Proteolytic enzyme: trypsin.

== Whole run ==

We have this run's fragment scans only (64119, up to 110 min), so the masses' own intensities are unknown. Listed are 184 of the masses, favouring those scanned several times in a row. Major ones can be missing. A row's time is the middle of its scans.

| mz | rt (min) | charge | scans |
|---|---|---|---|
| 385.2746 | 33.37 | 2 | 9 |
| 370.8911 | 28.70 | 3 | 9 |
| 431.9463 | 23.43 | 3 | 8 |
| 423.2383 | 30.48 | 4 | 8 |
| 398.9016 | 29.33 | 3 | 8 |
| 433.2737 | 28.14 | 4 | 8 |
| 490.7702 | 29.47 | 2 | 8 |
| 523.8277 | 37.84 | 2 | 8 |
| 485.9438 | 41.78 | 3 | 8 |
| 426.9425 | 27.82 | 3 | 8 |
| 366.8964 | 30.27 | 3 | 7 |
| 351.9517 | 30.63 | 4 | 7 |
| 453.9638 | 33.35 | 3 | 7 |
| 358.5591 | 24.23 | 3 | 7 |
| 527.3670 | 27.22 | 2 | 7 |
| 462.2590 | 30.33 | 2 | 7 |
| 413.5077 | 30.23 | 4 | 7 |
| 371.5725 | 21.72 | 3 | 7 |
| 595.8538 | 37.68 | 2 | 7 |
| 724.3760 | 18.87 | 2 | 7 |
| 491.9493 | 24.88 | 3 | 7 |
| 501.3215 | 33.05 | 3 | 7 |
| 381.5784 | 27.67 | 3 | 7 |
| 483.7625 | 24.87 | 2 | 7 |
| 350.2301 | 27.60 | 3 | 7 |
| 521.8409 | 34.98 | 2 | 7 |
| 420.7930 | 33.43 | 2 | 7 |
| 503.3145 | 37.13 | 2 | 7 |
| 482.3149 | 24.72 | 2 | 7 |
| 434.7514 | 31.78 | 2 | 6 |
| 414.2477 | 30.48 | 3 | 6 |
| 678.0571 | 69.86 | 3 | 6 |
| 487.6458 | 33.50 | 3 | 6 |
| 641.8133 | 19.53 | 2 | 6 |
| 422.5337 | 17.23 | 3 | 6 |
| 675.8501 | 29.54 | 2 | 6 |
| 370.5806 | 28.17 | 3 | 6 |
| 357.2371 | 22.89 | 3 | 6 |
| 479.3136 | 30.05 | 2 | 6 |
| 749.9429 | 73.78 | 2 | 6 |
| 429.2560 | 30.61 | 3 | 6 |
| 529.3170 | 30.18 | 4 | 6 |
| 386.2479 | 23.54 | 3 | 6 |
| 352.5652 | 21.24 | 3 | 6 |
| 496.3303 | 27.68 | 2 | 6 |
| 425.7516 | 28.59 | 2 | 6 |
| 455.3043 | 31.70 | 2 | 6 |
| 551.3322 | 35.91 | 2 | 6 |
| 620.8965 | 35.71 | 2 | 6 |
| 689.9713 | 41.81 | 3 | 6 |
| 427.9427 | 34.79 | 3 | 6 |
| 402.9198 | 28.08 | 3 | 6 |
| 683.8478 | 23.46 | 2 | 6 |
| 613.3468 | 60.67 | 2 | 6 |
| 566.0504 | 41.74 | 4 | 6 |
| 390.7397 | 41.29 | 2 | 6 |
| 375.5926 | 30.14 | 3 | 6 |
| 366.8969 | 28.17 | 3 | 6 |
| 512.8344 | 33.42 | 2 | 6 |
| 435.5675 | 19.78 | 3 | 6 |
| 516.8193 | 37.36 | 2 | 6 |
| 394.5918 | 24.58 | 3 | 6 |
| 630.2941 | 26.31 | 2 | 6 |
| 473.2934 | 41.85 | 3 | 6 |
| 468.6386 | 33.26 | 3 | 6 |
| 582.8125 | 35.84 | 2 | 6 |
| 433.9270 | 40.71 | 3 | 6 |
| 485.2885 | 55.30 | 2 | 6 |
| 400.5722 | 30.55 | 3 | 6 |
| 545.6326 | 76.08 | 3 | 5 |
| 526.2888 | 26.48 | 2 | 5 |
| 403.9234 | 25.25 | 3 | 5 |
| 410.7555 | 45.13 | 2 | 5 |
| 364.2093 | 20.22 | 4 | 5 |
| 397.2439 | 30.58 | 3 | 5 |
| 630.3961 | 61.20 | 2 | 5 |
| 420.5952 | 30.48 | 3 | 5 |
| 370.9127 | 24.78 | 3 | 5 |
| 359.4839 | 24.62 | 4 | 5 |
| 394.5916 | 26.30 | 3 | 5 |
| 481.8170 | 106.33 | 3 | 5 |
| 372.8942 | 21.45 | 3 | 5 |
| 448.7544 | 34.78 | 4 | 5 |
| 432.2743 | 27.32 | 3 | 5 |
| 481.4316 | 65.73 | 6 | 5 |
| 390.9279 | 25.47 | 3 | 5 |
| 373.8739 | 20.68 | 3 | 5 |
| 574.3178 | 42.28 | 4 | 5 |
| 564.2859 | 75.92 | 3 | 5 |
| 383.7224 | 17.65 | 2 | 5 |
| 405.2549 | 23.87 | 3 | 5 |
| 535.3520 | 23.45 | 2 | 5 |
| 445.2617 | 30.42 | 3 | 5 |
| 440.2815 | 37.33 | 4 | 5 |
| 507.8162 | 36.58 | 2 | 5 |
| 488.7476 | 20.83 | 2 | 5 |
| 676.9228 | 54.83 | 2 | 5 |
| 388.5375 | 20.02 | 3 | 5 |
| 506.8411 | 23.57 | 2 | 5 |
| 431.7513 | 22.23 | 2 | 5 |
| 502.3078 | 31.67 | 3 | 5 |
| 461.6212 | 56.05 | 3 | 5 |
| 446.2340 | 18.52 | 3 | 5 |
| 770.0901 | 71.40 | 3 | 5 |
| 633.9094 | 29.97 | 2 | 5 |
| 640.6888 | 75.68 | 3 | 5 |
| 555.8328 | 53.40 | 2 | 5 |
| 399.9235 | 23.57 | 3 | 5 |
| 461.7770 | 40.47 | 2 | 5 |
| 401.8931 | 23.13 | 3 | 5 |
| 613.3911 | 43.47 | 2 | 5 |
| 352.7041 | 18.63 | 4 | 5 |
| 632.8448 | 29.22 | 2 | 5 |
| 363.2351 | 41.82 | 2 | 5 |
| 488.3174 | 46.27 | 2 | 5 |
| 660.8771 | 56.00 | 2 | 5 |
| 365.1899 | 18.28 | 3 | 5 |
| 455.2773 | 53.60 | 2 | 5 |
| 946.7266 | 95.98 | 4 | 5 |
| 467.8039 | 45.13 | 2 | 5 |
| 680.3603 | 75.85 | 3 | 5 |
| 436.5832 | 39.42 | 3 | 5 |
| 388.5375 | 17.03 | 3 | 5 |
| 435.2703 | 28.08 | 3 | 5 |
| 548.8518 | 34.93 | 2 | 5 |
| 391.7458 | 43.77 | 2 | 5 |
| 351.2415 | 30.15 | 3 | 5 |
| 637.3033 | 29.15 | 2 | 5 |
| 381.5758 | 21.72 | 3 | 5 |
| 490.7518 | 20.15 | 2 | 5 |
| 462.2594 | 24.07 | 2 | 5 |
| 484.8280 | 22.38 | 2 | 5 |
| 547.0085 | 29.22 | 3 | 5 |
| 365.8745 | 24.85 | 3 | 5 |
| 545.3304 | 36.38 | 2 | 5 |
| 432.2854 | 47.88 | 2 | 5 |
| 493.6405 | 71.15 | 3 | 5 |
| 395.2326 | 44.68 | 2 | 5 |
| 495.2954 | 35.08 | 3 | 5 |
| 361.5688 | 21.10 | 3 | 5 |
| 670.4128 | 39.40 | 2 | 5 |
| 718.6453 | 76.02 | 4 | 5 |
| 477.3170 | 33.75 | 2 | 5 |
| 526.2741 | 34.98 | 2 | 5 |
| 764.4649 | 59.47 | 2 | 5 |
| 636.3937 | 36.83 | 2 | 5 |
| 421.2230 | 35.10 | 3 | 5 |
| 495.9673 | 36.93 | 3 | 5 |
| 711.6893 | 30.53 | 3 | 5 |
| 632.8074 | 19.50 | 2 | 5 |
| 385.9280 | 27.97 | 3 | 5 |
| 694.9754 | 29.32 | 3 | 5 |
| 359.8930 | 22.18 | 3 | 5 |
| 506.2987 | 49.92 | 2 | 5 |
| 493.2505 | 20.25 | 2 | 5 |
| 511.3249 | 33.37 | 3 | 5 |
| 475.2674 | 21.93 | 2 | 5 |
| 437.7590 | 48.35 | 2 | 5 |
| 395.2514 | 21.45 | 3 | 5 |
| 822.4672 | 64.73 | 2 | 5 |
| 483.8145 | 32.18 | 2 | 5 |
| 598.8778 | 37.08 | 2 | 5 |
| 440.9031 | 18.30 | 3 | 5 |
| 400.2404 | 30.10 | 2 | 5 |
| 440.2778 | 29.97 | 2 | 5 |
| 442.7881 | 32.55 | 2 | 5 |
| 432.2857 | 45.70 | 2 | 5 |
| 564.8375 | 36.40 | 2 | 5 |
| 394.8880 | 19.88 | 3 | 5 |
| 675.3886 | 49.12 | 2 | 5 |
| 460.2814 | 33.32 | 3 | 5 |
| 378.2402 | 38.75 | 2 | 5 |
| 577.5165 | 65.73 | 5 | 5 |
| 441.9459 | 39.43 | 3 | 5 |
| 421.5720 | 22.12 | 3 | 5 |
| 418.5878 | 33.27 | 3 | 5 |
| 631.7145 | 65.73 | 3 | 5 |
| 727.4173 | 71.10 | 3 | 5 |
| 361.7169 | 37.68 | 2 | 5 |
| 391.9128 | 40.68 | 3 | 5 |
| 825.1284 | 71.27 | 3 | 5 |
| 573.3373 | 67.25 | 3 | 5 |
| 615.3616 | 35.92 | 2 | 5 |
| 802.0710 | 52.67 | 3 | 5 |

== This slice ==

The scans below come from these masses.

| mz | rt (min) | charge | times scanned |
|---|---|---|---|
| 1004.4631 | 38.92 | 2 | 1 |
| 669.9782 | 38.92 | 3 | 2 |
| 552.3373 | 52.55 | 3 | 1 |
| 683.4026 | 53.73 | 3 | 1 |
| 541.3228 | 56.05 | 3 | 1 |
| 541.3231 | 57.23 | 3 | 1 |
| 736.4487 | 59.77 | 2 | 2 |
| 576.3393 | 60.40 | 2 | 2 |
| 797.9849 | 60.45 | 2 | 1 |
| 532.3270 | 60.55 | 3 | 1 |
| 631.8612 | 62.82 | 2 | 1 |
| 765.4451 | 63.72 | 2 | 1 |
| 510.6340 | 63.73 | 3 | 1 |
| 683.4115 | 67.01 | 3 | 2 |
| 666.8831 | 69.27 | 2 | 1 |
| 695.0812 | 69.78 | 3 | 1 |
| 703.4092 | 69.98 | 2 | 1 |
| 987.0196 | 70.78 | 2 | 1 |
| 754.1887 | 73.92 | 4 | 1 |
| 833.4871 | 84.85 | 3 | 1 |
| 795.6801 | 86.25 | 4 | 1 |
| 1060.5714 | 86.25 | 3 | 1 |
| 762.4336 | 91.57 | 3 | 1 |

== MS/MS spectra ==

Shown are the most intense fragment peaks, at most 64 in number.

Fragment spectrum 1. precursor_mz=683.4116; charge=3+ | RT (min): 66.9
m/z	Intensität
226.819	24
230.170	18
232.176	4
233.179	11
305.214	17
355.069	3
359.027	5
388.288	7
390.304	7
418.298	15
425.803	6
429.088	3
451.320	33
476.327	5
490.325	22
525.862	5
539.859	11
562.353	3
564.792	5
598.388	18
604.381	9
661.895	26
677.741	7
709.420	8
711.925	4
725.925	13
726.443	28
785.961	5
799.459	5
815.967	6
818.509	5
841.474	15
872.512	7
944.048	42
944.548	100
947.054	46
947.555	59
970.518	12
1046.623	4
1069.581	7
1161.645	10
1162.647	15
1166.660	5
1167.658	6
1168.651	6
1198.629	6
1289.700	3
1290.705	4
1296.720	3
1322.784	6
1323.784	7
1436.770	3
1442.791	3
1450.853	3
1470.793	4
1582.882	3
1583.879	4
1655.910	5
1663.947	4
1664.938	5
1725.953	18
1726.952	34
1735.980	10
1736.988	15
Leading candidate: [TMTpro]-LK[TMTpro]EVEDQFK[TMTpro]
Probability: 99%
Could also be: none in contention
Fragment assignments: 451.320 y(1)+, 598.388 y(2)+, 726.443 y(3)+, 841.474 y(4)+, 970.518 y(5)+, 1069.581 y(6)+, 1198.629 y(7)+, 815.967 y(8)++, 418.298 b(1)+, 425.803 b(2)++, 490.325 b(3)++, 539.859 b(4)++, 604.381 b(5)++, 1322.784 b(6)+, 661.895 b(6)++, 1450.853 b(7)+, 725.925 b(7)++, 799.459 b(8)++, 709.420 y(3)-NH3+, 390.304 a(1)+, 677.741 precursor-NH3+++, 305.214 tag ion, 1323.784 b(6)+ iso1

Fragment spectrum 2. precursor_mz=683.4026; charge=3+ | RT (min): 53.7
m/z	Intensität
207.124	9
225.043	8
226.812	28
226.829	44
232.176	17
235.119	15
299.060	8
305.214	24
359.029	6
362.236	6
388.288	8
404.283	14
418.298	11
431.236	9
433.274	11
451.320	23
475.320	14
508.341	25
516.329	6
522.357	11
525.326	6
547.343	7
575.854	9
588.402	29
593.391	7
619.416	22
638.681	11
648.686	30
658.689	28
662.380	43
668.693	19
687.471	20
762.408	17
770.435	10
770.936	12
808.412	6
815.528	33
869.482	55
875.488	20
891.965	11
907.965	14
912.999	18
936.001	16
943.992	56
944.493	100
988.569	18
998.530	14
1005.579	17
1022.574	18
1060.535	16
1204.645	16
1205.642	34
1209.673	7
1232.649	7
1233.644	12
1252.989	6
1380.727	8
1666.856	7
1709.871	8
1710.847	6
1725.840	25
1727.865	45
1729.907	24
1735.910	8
Leading candidate: [TMTpro]-LENK[TMTpro]GQFDGK[TMTpro]
Probability: 90%
Could also be: none in contention
Fragment assignments: 451.320 y(1)+, 508.341 y(2)+, 770.435 y(4)+, 418.298 b(1)+, 547.343 b(2)+, 575.854 b(5)++, 770.936 b(8)++, 305.214 tag ion
Likely co-fragmented peptide: [TMTpro]-VALVQPHEPGATTVPAR (3+), giving 475.320 b(2)+, 588.402 b(3)+, 687.471 b(4)+, 815.528 b(5)+, 869.482 y(9)+, 998.530 y(10)+

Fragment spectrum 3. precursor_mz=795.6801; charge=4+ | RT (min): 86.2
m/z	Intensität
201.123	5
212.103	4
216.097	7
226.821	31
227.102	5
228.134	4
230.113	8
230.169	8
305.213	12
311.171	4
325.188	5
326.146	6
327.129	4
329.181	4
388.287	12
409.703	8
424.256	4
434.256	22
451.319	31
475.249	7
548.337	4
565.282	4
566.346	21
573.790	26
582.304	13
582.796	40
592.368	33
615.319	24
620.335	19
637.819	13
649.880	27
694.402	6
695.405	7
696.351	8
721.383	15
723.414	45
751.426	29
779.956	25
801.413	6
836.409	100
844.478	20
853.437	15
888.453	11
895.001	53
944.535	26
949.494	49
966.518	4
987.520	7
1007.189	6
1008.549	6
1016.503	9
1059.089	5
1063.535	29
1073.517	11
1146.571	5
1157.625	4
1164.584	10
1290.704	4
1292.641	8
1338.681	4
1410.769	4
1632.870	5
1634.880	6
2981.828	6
Leading candidate: [TMTpro]-EWTDLNTQVTELFDK[TMTpro]GQDK[TMTpro]
Probability: 99%
Could also be: none in contention
Fragment assignments: 451.319 y(1)+, 566.346 y(2)+, 694.402 y(3)+, 751.426 y(4)+, 592.368 y(5)++, 649.880 y(6)++, 723.414 y(7)++, 779.956 y(8)++, 844.478 y(9)++, 895.001 y(10)++, 944.535 y(11)++, 1059.089 y(13)++, 434.256 b(1)+, 620.335 b(2)+, 721.383 b(3)+, 836.409 b(4)+, 949.494 b(5)+, 1063.535 b(6)+, 1164.584 b(7)+, 1292.641 b(8)+, 548.337 y(2)-H2O+, 1146.571 b(7)-H2O+, 201.123 internal VT, 212.103 internal TQ-H2O, 216.097 internal NT, 228.134 internal LN, 230.113 internal TQ, 311.171 internal LNT-H2O, 329.181 internal LNT, 695.405 internal FDK[TMTpro], 305.213 tag ion

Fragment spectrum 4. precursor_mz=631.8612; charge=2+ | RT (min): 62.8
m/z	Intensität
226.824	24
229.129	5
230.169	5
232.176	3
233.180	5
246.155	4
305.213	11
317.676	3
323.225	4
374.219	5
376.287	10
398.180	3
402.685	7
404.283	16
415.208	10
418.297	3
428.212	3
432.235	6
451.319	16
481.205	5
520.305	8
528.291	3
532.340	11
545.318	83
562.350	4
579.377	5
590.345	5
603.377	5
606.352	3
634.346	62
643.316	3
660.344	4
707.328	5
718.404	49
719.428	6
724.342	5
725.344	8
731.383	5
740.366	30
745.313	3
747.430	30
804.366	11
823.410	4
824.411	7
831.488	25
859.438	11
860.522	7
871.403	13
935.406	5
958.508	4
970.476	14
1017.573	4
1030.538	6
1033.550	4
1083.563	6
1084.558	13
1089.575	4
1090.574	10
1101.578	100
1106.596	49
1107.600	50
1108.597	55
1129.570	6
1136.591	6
Leading candidate: [TMTpro]-VQADLWAR
Probability: 99%
Could also be: none in contention
Fragment assignments: 246.155 y(2)+, 432.235 y(3)+, 545.318 y(4)+, 660.344 y(5)+, 731.383 y(6)+, 859.438 y(7)+, 404.283 b(1)+, 532.340 b(2)+, 603.377 b(3)+, 718.404 b(4)+, 831.488 b(5)+, 1017.573 b(6)+, 229.129 y(2)-NH3+, 415.208 y(3)-NH3+, 528.291 y(4)-NH3+, 643.316 y(5)-NH3+, 376.287 a(1)+, 428.212 internal QADL, 305.213 tag ion

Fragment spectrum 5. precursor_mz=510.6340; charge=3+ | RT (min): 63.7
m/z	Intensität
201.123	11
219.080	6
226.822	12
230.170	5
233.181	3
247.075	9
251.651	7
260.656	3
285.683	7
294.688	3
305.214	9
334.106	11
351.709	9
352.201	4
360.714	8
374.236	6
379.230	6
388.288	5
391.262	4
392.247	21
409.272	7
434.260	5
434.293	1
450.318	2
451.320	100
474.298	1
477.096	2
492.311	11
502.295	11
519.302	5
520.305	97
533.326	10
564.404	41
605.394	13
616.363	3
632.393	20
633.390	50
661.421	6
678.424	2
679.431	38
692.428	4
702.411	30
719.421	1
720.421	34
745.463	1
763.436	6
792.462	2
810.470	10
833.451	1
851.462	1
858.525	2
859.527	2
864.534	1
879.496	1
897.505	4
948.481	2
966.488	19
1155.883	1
Leading candidate: [TMTpro]-SQLSMDLK[TMTpro]
Probability: 99%
Could also be: none in contention
Fragment assignments: 451.320 y(1)+, 564.404 y(2)+, 679.431 y(3)+, 810.470 y(4)+, 897.505 y(5)+, 392.247 b(1)+, 520.305 b(2)+, 633.390 b(3)+, 720.421 b(4)+, 851.462 b(5)+, 966.488 b(6)+, 434.293 y(1)-NH3+, 661.421 y(3)-H2O+, 792.462 y(4)-H2O+, 879.496 y(5)-H2O+, 502.295 b(2)-H2O+, 616.363 b(3)-NH3+, 702.411 b(4)-H2O+, 833.451 b(5)-H2O+, 948.481 b(6)-H2O+, 492.311 a(2)+, 605.394 a(3)+, 692.428 a(4)+, 201.123 internal LS, 219.080 internal SM, 247.075 internal MD, 334.106 internal SMD, 305.214 tag ion

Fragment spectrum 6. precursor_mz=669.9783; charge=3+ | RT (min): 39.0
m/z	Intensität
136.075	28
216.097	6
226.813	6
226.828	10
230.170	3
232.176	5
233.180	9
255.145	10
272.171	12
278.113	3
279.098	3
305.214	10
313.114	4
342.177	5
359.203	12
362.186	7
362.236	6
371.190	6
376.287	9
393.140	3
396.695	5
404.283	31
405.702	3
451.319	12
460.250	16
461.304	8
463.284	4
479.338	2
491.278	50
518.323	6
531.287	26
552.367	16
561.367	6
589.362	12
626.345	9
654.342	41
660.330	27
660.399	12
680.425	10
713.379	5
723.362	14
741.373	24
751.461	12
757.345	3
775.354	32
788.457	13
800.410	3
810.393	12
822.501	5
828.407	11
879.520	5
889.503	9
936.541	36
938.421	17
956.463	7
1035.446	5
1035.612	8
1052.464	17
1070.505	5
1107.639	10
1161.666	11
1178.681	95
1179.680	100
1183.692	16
Leading candidate: [TMTpro]-GEYSSQNYDEATSPR
Probability: 99%
Could also be: none in contention
Fragment assignments: 272.171 y(2)+, 359.203 y(3)+, 460.250 y(4)+, 531.287 y(5)+, 660.330 y(6)+, 775.354 y(7)+, 938.421 y(8)+, 1052.464 y(9)+, 362.236 b(1)+, 491.278 b(2)+, 654.342 b(3)+, 741.373 b(4)+, 828.407 b(5)+, 956.463 b(6)+, 1070.505 b(7)+, 255.145 y(2)-NH3+, 342.177 y(3)-NH3+, 757.345 y(7)-H2O+, 723.362 b(4)-H2O+, 810.393 b(5)-H2O+, 463.284 a(2)+, 626.345 a(3)+, 713.379 a(4)+, 800.410 a(5)+, 216.097 internal SQ, 278.113 internal NY, 279.098 internal YD, 393.140 internal NYD, 136.075 imm. Y, 305.214 tag ion
Likely co-fragmented peptide: [TMTpro]-VGGAAQTK[TMTpro] (2+), giving 451.319 y(1)+, 461.304 b(2)+, 518.323 b(3)+, 552.367 y(2)+, 589.362 b(4)+, 660.399 b(5)+, 680.425 y(3)+, 751.461 y(4)+, 788.457 b(6)+, 822.501 y(5)+, 879.520 y(6)+, 889.503 b(7)+, 936.541 y(7)+

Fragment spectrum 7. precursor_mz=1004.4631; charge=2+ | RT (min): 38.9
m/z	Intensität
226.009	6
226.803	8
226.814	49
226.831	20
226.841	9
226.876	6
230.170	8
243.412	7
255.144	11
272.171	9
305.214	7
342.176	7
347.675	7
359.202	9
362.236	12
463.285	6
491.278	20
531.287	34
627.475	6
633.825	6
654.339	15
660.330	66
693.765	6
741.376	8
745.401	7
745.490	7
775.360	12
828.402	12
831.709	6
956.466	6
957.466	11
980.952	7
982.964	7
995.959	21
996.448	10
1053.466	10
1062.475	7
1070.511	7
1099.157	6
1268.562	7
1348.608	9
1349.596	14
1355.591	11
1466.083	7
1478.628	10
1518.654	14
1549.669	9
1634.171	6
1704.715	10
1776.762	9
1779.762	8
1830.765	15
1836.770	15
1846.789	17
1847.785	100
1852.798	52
Same neutral mass as scan 6, in a different charge state and at about the same time. The peaks in common include that scan's b(5)+, b(6)+, b(7)+, y(2)+, y(3)+, y(5)+, y(6)+ and y(7)+.
Leading candidate: [TMTpro]-GEYSSQNYDEATSPR
Probability: 99%
Could also be: none in contention
Fragment assignments: 272.171 y(2)+, 359.202 y(3)+, 531.287 y(5)+, 660.330 y(6)+, 775.360 y(7)+, 362.236 b(1)+, 491.278 b(2)+, 654.339 b(3)+, 741.376 b(4)+, 828.402 b(5)+, 956.466 b(6)+, 1070.511 b(7)+, 1348.608 b(9)+, 255.144 y(2)-NH3+, 342.176 y(3)-NH3+, 1053.466 b(7)-NH3+, 463.285 a(2)+, 995.959 precursor-NH3++, 305.214 tag ion

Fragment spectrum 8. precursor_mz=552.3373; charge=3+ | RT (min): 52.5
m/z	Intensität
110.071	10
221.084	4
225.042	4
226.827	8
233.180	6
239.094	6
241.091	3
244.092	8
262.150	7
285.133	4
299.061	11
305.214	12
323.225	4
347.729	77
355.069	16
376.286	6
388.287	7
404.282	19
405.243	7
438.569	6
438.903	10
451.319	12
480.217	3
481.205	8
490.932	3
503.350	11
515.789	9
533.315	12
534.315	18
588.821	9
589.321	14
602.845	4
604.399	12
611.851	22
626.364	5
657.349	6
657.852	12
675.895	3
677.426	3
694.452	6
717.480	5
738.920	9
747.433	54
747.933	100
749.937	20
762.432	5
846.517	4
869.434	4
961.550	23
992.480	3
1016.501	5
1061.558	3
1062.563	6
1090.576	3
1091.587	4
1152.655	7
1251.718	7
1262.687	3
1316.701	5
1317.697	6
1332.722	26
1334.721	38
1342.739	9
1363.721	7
Leading candidate: [TMTpro]-VVTLEDSRK[TMTpro]
Probability: 99%
Could also be: none in contention
Fragment assignments: 451.319 y(1)+, 694.452 y(3)+, 347.729 y(3)++, 405.243 y(4)++, 1152.655 y(7)+, 1251.718 y(8)+, 626.364 y(8)++, 404.282 b(1)+, 503.350 b(2)+, 604.399 b(3)+, 717.480 b(4)+, 846.517 b(5)+, 961.550 b(6)+, 602.845 b(8)++, 677.426 y(3)-NH3+, 376.286 a(1)+, 305.214 tag ion

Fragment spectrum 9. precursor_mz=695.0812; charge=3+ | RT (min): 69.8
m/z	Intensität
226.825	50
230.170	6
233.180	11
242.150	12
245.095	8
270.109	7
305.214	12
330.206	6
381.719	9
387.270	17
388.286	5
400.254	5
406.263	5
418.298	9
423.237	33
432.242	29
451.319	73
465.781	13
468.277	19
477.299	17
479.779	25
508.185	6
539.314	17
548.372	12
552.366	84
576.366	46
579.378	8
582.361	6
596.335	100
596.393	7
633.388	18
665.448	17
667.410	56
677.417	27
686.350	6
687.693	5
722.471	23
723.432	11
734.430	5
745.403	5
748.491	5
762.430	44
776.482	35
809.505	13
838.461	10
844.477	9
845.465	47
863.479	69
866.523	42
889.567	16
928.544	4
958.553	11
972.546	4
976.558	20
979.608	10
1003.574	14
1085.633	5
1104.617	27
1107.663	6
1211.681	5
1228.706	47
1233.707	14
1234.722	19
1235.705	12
Leading candidate: [TMTpro]-TAVGQ[Deamidated]TIQIGSGITK[TMTpro]
Probability: 99%
Could also be: none in contention
Fragment assignments: 451.319 y(1)+, 552.366 y(2)+, 665.448 y(3)+, 722.471 y(4)+, 809.505 y(5)+, 866.523 y(6)+, 979.608 y(7)+, 1107.663 y(8)+, 406.263 b(1)+, 477.299 b(2)+, 576.366 b(3)+, 633.388 b(4)+, 762.430 b(5)+, 863.479 b(6)+, 976.558 b(7)+, 1104.617 b(8)+, 745.403 b(5)-NH3+, 845.465 b(6)-H2O+, 958.553 b(7)-H2O+, 548.372 a(3)+, 734.430 a(5)+, 242.150 internal IQ, 305.214 tag ion

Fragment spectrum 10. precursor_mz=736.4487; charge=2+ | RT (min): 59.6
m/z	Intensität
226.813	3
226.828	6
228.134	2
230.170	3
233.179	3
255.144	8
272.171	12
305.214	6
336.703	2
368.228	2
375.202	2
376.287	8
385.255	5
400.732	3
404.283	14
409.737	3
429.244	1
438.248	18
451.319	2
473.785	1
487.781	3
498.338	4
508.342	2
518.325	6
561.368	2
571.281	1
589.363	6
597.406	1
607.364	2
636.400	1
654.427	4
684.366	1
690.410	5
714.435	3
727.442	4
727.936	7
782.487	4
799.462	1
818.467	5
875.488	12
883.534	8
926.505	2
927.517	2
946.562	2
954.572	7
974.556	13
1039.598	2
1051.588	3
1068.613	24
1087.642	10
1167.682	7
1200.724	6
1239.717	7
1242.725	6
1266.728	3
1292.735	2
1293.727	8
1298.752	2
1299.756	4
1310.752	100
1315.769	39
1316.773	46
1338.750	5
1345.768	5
Leading candidate: [TMTpro]-VNATQGVIIPR
Probability: 99%
Could also be: none in contention
Fragment assignments: 272.171 y(2)+, 385.255 y(3)+, 498.338 y(4)+, 597.406 y(5)+, 654.427 y(6)+, 782.487 y(7)+, 883.534 y(8)+, 954.572 y(9)+, 1068.613 y(10)+, 404.283 b(1)+, 518.325 b(2)+, 589.363 b(3)+, 690.410 b(4)+, 818.467 b(5)+, 875.488 b(6)+, 974.556 b(7)+, 1087.642 b(8)+, 1200.724 b(9)+, 255.144 y(2)-NH3+, 368.228 y(3)-NH3+, 1051.588 y(10)-NH3+, 376.287 a(1)+, 561.368 a(3)+, 946.562 a(7)+, 727.442 precursor-H2O++, 727.936 precursor-NH3++, 305.214 tag ion

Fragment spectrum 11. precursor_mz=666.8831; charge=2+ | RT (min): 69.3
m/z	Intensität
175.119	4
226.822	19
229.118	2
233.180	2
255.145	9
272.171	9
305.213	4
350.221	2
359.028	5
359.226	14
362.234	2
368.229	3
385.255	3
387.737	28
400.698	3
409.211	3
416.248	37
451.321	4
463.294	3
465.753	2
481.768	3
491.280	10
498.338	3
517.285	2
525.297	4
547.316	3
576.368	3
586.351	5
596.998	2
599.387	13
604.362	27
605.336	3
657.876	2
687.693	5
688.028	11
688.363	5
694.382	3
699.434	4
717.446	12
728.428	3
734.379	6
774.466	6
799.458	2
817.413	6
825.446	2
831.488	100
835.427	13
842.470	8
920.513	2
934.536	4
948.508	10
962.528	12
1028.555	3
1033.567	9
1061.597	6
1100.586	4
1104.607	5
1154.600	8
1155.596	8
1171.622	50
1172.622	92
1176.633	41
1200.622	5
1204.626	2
Leading candidate: [TMTpro]-WNETILPR
Probability: 99%
Could also be: none in contention
Fragment assignments: 175.119 y(1)+, 272.171 y(2)+, 385.255 y(3)+, 498.338 y(4)+, 599.387 y(5)+, 728.428 y(6)+, 842.470 y(7)+, 605.336 b(2)+, 734.379 b(3)+, 835.427 b(4)+, 948.508 b(5)+, 1061.597 b(6)+, 255.145 y(2)-NH3+, 368.229 y(3)-NH3+, 825.446 y(7)-NH3+, 817.413 b(4)-H2O+, 463.294 a(1)+, 920.513 a(5)+, 657.876 precursor-H2O++, 305.213 tag ion

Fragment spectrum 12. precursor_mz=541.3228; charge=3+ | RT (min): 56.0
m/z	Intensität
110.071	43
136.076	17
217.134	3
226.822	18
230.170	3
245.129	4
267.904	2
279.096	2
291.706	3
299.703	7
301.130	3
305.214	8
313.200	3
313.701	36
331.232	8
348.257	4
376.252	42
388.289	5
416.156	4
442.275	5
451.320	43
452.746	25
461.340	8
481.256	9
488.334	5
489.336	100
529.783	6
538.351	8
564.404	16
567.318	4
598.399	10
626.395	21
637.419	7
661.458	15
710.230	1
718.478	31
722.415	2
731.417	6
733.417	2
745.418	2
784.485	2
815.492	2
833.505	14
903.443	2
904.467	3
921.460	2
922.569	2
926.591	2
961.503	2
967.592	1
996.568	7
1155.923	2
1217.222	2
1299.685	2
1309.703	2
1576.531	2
Leading candidate: [TMTpro]-AIHYN[Deamidated]GPLK[TMTpro]
Probability: 99%
Could also be: none in contention
Fragment assignments: 451.320 y(1)+, 564.404 y(2)+, 661.458 y(3)+, 331.232 y(3)++, 718.478 y(4)+, 833.505 y(5)+, 996.568 y(6)+, 567.318 y(7)++, 376.252 b(1)+, 489.336 b(2)+, 626.395 b(3)+, 313.701 b(3)++, 452.746 b(5)++, 961.503 b(6)+, 481.256 b(6)++, 529.783 b(7)++, 348.257 a(1)+, 461.340 a(2)+, 598.399 a(3)+, 279.096 internal YN[Deamidated], 301.130 internal HY, 416.156 internal HYN[Deamidated], 110.071 imm. H, 136.076 imm. Y, 305.214 tag ion

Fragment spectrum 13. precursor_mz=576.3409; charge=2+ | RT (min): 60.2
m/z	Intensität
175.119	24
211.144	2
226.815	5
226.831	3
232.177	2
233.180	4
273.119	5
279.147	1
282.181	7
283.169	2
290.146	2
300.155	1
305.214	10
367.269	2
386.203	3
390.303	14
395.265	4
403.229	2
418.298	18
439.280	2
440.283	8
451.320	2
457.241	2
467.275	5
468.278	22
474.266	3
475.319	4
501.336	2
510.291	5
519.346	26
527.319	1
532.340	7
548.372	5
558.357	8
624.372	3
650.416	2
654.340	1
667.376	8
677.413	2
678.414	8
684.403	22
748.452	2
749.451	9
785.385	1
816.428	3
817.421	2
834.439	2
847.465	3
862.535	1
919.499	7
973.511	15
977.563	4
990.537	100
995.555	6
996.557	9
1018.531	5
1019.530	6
Leading candidate: [TMTpro]-YPIALDR
Probability: 99%
Could also be: none in contention
Fragment assignments: 175.119 y(1)+, 290.146 y(2)+, 403.229 y(3)+, 474.266 y(4)+, 684.403 y(6)+, 468.278 b(1)+, 678.414 b(3)+, 749.451 b(4)+, 862.535 b(5)+, 977.563 b(6)+, 273.119 y(2)-NH3+, 386.203 y(3)-NH3+, 457.241 y(4)-NH3+, 667.376 y(6)-NH3+, 440.283 a(1)+, 650.416 a(3)+, 282.181 internal PIA, 300.155 internal ALD, 395.265 internal PIAL, 510.291 internal PIALD, 305.214 tag ion

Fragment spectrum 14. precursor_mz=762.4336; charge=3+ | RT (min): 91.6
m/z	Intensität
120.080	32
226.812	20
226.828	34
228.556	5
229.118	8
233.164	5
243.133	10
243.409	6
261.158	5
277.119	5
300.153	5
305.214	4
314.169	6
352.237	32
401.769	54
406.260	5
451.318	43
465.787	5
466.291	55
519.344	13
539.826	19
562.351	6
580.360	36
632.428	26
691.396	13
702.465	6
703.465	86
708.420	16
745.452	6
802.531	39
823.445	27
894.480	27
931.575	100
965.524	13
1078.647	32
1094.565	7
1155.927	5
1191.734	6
Leading candidate: [TMTpro]-TILAVEFLEAADQEK[TMTpro]
Probability: 99%
Could also be: none in contention
Fragment assignments: 451.318 y(1)+, 580.360 y(2)+, 708.420 y(3)+, 823.445 y(4)+, 894.480 y(5)+, 965.524 y(6)+, 1094.565 y(7)+, 406.260 b(1)+, 519.344 b(2)+, 632.428 b(3)+, 703.465 b(4)+, 802.531 b(5)+, 931.575 b(6)+, 1078.647 b(7)+, 1191.734 b(8)+, 562.351 y(2)-H2O+, 691.396 y(3)-NH3+, 229.118 internal VE, 233.164 internal FL-CO, 243.133 internal LE, 261.158 internal FL, 277.119 internal EF, 300.153 internal AVE, 314.169 internal LEA, 120.080 imm. F, 305.214 tag ion

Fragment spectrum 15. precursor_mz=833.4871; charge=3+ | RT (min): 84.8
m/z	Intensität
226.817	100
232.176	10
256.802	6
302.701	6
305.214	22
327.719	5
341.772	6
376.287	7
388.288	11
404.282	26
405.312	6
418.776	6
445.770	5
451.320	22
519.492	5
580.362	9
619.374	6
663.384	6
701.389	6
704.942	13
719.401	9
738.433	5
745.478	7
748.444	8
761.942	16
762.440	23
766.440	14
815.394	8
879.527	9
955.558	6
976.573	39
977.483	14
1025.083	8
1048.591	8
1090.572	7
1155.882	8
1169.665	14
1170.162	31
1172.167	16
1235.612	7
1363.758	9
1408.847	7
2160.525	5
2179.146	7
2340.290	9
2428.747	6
Leading candidate: [TMTpro]-VWEEEIK[TMTpro]PLWEK[TMTpro]
Probability: 99%
Could also be: none in contention
Fragment assignments: 451.320 y(1)+, 580.362 y(2)+, 766.440 y(3)+, 879.527 y(4)+, 976.573 y(5)+, 704.942 y(6)++, 404.282 b(1)+, 719.401 b(3)+, 977.483 b(5)+, 1090.572 b(6)+, 761.942 b(7)++, 701.389 b(3)-H2O+, 376.287 a(1)+, 305.214 tag ion, 762.440 b(7)++ iso1

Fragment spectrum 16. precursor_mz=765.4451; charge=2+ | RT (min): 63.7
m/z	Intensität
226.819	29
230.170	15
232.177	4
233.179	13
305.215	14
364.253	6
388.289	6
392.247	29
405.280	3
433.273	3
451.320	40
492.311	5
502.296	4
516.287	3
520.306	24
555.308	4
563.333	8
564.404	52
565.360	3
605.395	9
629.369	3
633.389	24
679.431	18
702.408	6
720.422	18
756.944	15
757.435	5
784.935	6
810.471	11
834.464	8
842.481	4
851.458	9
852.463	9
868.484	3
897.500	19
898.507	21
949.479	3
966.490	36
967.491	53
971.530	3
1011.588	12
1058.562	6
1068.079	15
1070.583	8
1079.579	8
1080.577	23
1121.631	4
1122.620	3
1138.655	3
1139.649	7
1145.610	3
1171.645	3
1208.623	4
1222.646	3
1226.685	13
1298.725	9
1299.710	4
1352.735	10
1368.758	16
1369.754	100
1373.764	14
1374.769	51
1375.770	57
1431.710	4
Same neutral mass as scan 5, in a different charge state and at about the same time. Shared peaks include that scan's b(4)+, b(5)+, b(6)+, y(1)+, y(2)+, y(3)+, y(4)+ and y(5)+.
Leading candidate: [TMTpro]-SQLSMDLK[TMTpro]
Probability: 99%
Could also be: none in contention
Fragment assignments: 451.320 y(1)+, 564.404 y(2)+, 679.431 y(3)+, 810.471 y(4)+, 897.500 y(5)+, 1138.655 y(7)+, 392.247 b(1)+, 520.306 b(2)+, 633.389 b(3)+, 720.422 b(4)+, 851.458 b(5)+, 966.490 b(6)+, 1079.579 b(7)+, 1121.631 y(7)-NH3+, 502.296 b(2)-H2O+, 702.408 b(4)-H2O+, 364.253 a(1)+, 492.311 a(2)+, 605.395 a(3)+, 305.215 tag ion, 852.463 b(5)+ iso1, 898.507 y(5)+ iso1

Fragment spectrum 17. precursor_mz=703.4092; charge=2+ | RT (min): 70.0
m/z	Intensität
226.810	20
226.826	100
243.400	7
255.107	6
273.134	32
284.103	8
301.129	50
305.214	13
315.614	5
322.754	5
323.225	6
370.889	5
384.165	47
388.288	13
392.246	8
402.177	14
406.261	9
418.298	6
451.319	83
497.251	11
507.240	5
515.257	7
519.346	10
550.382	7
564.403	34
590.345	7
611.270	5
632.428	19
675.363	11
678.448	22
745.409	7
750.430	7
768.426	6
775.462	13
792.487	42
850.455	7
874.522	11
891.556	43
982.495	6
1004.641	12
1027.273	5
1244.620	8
Leading candidate: NWTIVNNLK[TMTpro]
Probability: 99%
Could also be: none in contention
Fragment assignments: 451.319 y(1)+, 564.403 y(2)+, 678.448 y(3)+, 792.487 y(4)+, 891.556 y(5)+, 1004.641 y(6)+, 301.129 b(2)+, 402.177 b(3)+, 515.257 b(4)+, 775.462 y(4)-NH3+, 874.522 y(5)-NH3+, 284.103 b(2)-NH3+, 384.165 b(3)-H2O+, 497.251 b(4)-H2O+, 273.134 a(2)+, 305.214 tag ion

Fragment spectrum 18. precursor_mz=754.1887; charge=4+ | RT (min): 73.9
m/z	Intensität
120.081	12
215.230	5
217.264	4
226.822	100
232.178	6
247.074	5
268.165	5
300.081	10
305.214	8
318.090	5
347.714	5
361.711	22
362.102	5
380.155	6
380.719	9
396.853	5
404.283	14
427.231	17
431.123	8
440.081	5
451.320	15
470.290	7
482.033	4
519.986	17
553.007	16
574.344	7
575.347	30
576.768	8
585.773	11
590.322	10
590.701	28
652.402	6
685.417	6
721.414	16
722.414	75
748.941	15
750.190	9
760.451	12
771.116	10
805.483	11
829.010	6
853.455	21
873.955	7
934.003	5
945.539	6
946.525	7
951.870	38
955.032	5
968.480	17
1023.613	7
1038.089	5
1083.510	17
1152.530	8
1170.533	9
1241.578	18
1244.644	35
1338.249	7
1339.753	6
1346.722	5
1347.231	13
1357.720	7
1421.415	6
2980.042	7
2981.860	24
Leading candidate: [TMTpro]-K[TMTpro]SDGK[TMTpro]EVIPSDELLQSLSR
Probability: 90%
Could also be: none in contention
Fragment assignments: 590.322 y(5)+, 945.539 y(8)+, 1244.644 y(11)+, 1357.720 y(12)+, 1038.089 y(16)++, 470.290 b(3)++, 519.986 b(6)+++, 829.010 b(7)++, 553.007 b(7)+++, 590.701 b(8)+++, 771.116 b(13)+++, 305.214 tag ion

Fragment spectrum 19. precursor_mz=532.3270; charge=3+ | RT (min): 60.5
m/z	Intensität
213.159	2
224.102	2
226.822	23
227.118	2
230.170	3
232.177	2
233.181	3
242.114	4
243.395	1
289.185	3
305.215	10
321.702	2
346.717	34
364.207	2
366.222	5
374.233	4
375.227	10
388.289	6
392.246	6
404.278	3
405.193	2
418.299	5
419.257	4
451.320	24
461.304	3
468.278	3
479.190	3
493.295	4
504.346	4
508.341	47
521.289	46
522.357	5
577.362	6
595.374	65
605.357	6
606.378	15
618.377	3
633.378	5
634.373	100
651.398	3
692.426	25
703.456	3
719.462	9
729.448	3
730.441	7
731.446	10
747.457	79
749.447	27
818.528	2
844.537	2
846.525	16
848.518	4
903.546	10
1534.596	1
Leading candidate: [TMTpro]-SEILVGPSGK[TMTpro]
Probability: 99%
Could also be: none in contention
Fragment assignments: 451.320 y(1)+, 508.341 y(2)+, 595.374 y(3)+, 692.426 y(4)+, 346.717 y(4)++, 749.447 y(5)+, 375.227 y(5)++, 848.518 y(6)+, 392.246 b(1)+, 521.289 b(2)+, 634.373 b(3)+, 747.457 b(4)+, 846.525 b(5)+, 903.546 b(6)+, 577.362 y(3)-H2O+, 289.185 y(3)-H2O++, 366.222 y(5)-H2O++, 729.448 b(4)-H2O+, 493.295 a(2)+, 606.378 a(3)+, 719.462 a(4)+, 818.528 a(5)+, 213.159 internal LV, 224.102 internal GPS-H2O, 242.114 internal GPS, 305.215 tag ion

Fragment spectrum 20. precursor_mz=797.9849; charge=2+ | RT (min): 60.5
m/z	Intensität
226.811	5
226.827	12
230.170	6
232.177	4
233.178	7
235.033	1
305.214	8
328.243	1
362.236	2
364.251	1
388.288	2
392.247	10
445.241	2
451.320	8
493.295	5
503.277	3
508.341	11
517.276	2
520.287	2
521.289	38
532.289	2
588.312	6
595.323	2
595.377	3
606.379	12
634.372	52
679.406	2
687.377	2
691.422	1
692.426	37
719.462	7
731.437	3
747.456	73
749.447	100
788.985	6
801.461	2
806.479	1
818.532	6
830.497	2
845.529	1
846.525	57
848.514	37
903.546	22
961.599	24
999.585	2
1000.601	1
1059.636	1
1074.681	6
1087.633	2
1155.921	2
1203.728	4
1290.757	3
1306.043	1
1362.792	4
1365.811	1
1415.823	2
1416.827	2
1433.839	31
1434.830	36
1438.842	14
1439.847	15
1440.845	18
The same neutral mass as scan 19, at another charge and at about the same time. Recurring here: scan 19's b(5)+, b(6)+, y(1)+, y(2)+, y(3)+, y(4)+, y(5)+ and y(6)+.
Leading candidate: [TMTpro]-SEILVGPSGK[TMTpro]
Probability: 99%
Could also be: none in contention
Fragment assignments: 451.320 y(1)+, 508.341 y(2)+, 595.377 y(3)+, 692.426 y(4)+, 749.447 y(5)+, 848.514 y(6)+, 961.599 y(7)+, 1074.681 y(8)+, 1203.728 y(9)+, 392.247 b(1)+, 521.289 b(2)+, 634.372 b(3)+, 747.456 b(4)+, 846.525 b(5)+, 903.546 b(6)+, 1000.601 b(7)+, 1087.633 b(8)+, 731.437 y(5)-H2O+, 503.277 b(2)-H2O+, 364.251 a(1)+, 493.295 a(2)+, 606.379 a(3)+, 719.462 a(4)+, 818.532 a(5)+, 1059.636 a(8)+, 788.985 precursor-H2O++, 305.214 tag ion

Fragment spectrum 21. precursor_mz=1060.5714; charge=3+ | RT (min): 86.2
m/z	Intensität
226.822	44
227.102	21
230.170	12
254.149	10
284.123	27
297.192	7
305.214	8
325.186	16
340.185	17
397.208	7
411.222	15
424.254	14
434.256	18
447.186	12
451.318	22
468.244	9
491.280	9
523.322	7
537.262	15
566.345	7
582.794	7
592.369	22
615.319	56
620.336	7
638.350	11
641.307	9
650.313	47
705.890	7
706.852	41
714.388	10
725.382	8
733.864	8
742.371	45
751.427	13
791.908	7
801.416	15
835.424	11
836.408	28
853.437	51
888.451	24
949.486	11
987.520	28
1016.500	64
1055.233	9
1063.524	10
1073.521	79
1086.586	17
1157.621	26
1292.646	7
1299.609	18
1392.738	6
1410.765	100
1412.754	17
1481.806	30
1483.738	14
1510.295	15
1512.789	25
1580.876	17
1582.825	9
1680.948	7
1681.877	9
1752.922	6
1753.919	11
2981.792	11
Same neutral mass as scan 3, at another charge and at about the same time. Shared peaks include that scan's b(4)+, b(5)+, b(6)+, b(8)+, y(1)+, y(2)+, y(4)+ and y(5)++.
Leading candidate: [TMTpro]-EWTDLNTQVTELFDK[TMTpro]GQDK[TMTpro]
Probability: 90%
Could also be: none in contention
Fragment assignments: 451.318 y(1)+, 566.345 y(2)+, 751.427 y(4)+, 592.369 y(5)++, 434.256 b(1)+, 620.336 b(2)+, 836.408 b(4)+, 949.486 b(5)+, 1063.524 b(6)+, 1292.646 b(8)+, 305.214 tag ion

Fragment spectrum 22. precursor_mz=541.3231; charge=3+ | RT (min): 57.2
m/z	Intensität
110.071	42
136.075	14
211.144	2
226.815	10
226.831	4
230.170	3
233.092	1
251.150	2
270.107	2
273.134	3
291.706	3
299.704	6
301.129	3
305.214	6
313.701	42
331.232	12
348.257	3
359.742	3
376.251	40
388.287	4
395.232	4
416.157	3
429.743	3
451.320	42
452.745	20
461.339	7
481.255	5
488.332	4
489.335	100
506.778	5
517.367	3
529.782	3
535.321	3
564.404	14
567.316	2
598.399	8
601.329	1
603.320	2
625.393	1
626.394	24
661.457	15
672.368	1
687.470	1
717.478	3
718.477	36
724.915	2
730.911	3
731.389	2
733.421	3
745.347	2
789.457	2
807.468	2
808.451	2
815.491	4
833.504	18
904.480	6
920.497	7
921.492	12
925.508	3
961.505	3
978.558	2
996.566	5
Same precursor as scan 12. The peaks in common include that scan's y(1)+, y(2)+, y(3)+, y(3)++, y(4)+, y(5)+, y(6)+ and y(7)++.
Leading candidate: [TMTpro]-AIHYN[Deamidated]GPLK[TMTpro]
Probability: 99%
Could also be: none in contention
Fragment assignments: 451.320 y(1)+, 564.404 y(2)+, 661.457 y(3)+, 331.232 y(3)++, 718.477 y(4)+, 359.742 y(4)++, 833.504 y(5)+, 996.566 y(6)+, 567.316 y(7)++, 376.251 b(1)+, 489.335 b(2)+, 626.394 b(3)+, 313.701 b(3)++, 789.457 b(4)+, 395.232 b(4)++, 904.480 b(5)+, 452.745 b(5)++, 961.505 b(6)+, 481.255 b(6)++, 529.782 b(7)++, 348.257 a(1)+, 461.339 a(2)+, 598.399 a(3)+, 535.321 precursor-H2O+++, 211.144 internal PL, 251.150 internal IH, 270.107 internal N[Deamidated]GP, 273.134 internal HY-CO, 301.129 internal HY, 416.157 internal HYN[Deamidated], 110.071 imm. H, 136.075 imm. Y, 305.214 tag ion

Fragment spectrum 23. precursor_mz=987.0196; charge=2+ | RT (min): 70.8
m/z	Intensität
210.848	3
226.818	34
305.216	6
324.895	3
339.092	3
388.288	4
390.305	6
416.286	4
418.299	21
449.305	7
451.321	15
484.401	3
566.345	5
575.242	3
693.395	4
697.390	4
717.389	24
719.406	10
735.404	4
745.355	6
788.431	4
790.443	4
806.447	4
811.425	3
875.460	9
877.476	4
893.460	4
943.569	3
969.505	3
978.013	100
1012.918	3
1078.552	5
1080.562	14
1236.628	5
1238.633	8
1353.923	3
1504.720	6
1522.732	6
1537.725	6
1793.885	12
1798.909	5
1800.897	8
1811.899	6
Leading candidate: [TMTpro]-IWDSSPATNMDK[TMTpro]
Probability: 99%
Could also be: none in contention
Fragment assignments: 451.321 y(1)+, 566.345 y(2)+, 697.390 y(3)+, 811.425 y(4)+, 1080.562 y(7)+, 418.299 b(1)+, 719.406 b(3)+, 806.447 b(4)+, 893.460 b(5)+, 1522.732 b(11)+, 1236.628 y(9)-H2O+, 1537.725 y(11)-H2O+, 788.431 b(4)-H2O+, 875.460 b(5)-H2O+, 1504.720 b(11)-H2O+, 390.305 a(1)+, 978.013 precursor-H2O++, 305.216 tag ion

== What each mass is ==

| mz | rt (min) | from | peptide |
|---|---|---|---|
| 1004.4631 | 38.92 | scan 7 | [TMTpro]-GEYSSQNYDEATSPR |
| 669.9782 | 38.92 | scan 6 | [TMTpro]-GEYSSQNYDEATSPR |
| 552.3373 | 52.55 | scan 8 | [TMTpro]-VVTLEDSRK[TMTpro] |
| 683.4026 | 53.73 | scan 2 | [TMTpro]-LENK[TMTpro]GQFDGK[TMTpro] |
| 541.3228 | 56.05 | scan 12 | [TMTpro]-AIHYN[Deamidated]GPLK[TMTpro] |
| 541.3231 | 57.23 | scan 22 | [TMTpro]-AIHYN[Deamidated]GPLK[TMTpro] |
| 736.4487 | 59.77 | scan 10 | [TMTpro]-VNATQGVIIPR |
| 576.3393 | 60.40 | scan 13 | [TMTpro]-YPIALDR |
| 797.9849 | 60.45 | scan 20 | [TMTpro]-SEILVGPSGK[TMTpro] |
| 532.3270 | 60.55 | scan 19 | [TMTpro]-SEILVGPSGK[TMTpro] |
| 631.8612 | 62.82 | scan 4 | [TMTpro]-VQADLWAR |
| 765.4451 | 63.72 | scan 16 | [TMTpro]-SQLSMDLK[TMTpro] |
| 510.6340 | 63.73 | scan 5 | [TMTpro]-SQLSMDLK[TMTpro] |
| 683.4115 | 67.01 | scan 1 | [TMTpro]-LK[TMTpro]EVEDQFK[TMTpro] |
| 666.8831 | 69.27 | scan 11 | [TMTpro]-WNETILPR |
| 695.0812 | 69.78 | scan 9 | [TMTpro]-TAVGQ[Deamidated]TIQIGSGITK[TMTpro] |
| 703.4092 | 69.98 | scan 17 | NWTIVNNLK[TMTpro] |
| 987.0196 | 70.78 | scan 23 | [TMTpro]-IWDSSPATNMDK[TMTpro] |
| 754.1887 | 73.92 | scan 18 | [TMTpro]-K[TMTpro]SDGK[TMTpro]EVIPSDELLQSLSR |
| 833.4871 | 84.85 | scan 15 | [TMTpro]-VWEEEIK[TMTpro]PLWEK[TMTpro] |
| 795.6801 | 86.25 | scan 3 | [TMTpro]-EWTDLNTQVTELFDK[TMTpro]GQDK[TMTpro] |
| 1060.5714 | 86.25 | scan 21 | [TMTpro]-EWTDLNTQVTELFDK[TMTpro]GQDK[TMTpro] |
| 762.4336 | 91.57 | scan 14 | [TMTpro]-TILAVEFLEAADQEK[TMTpro] |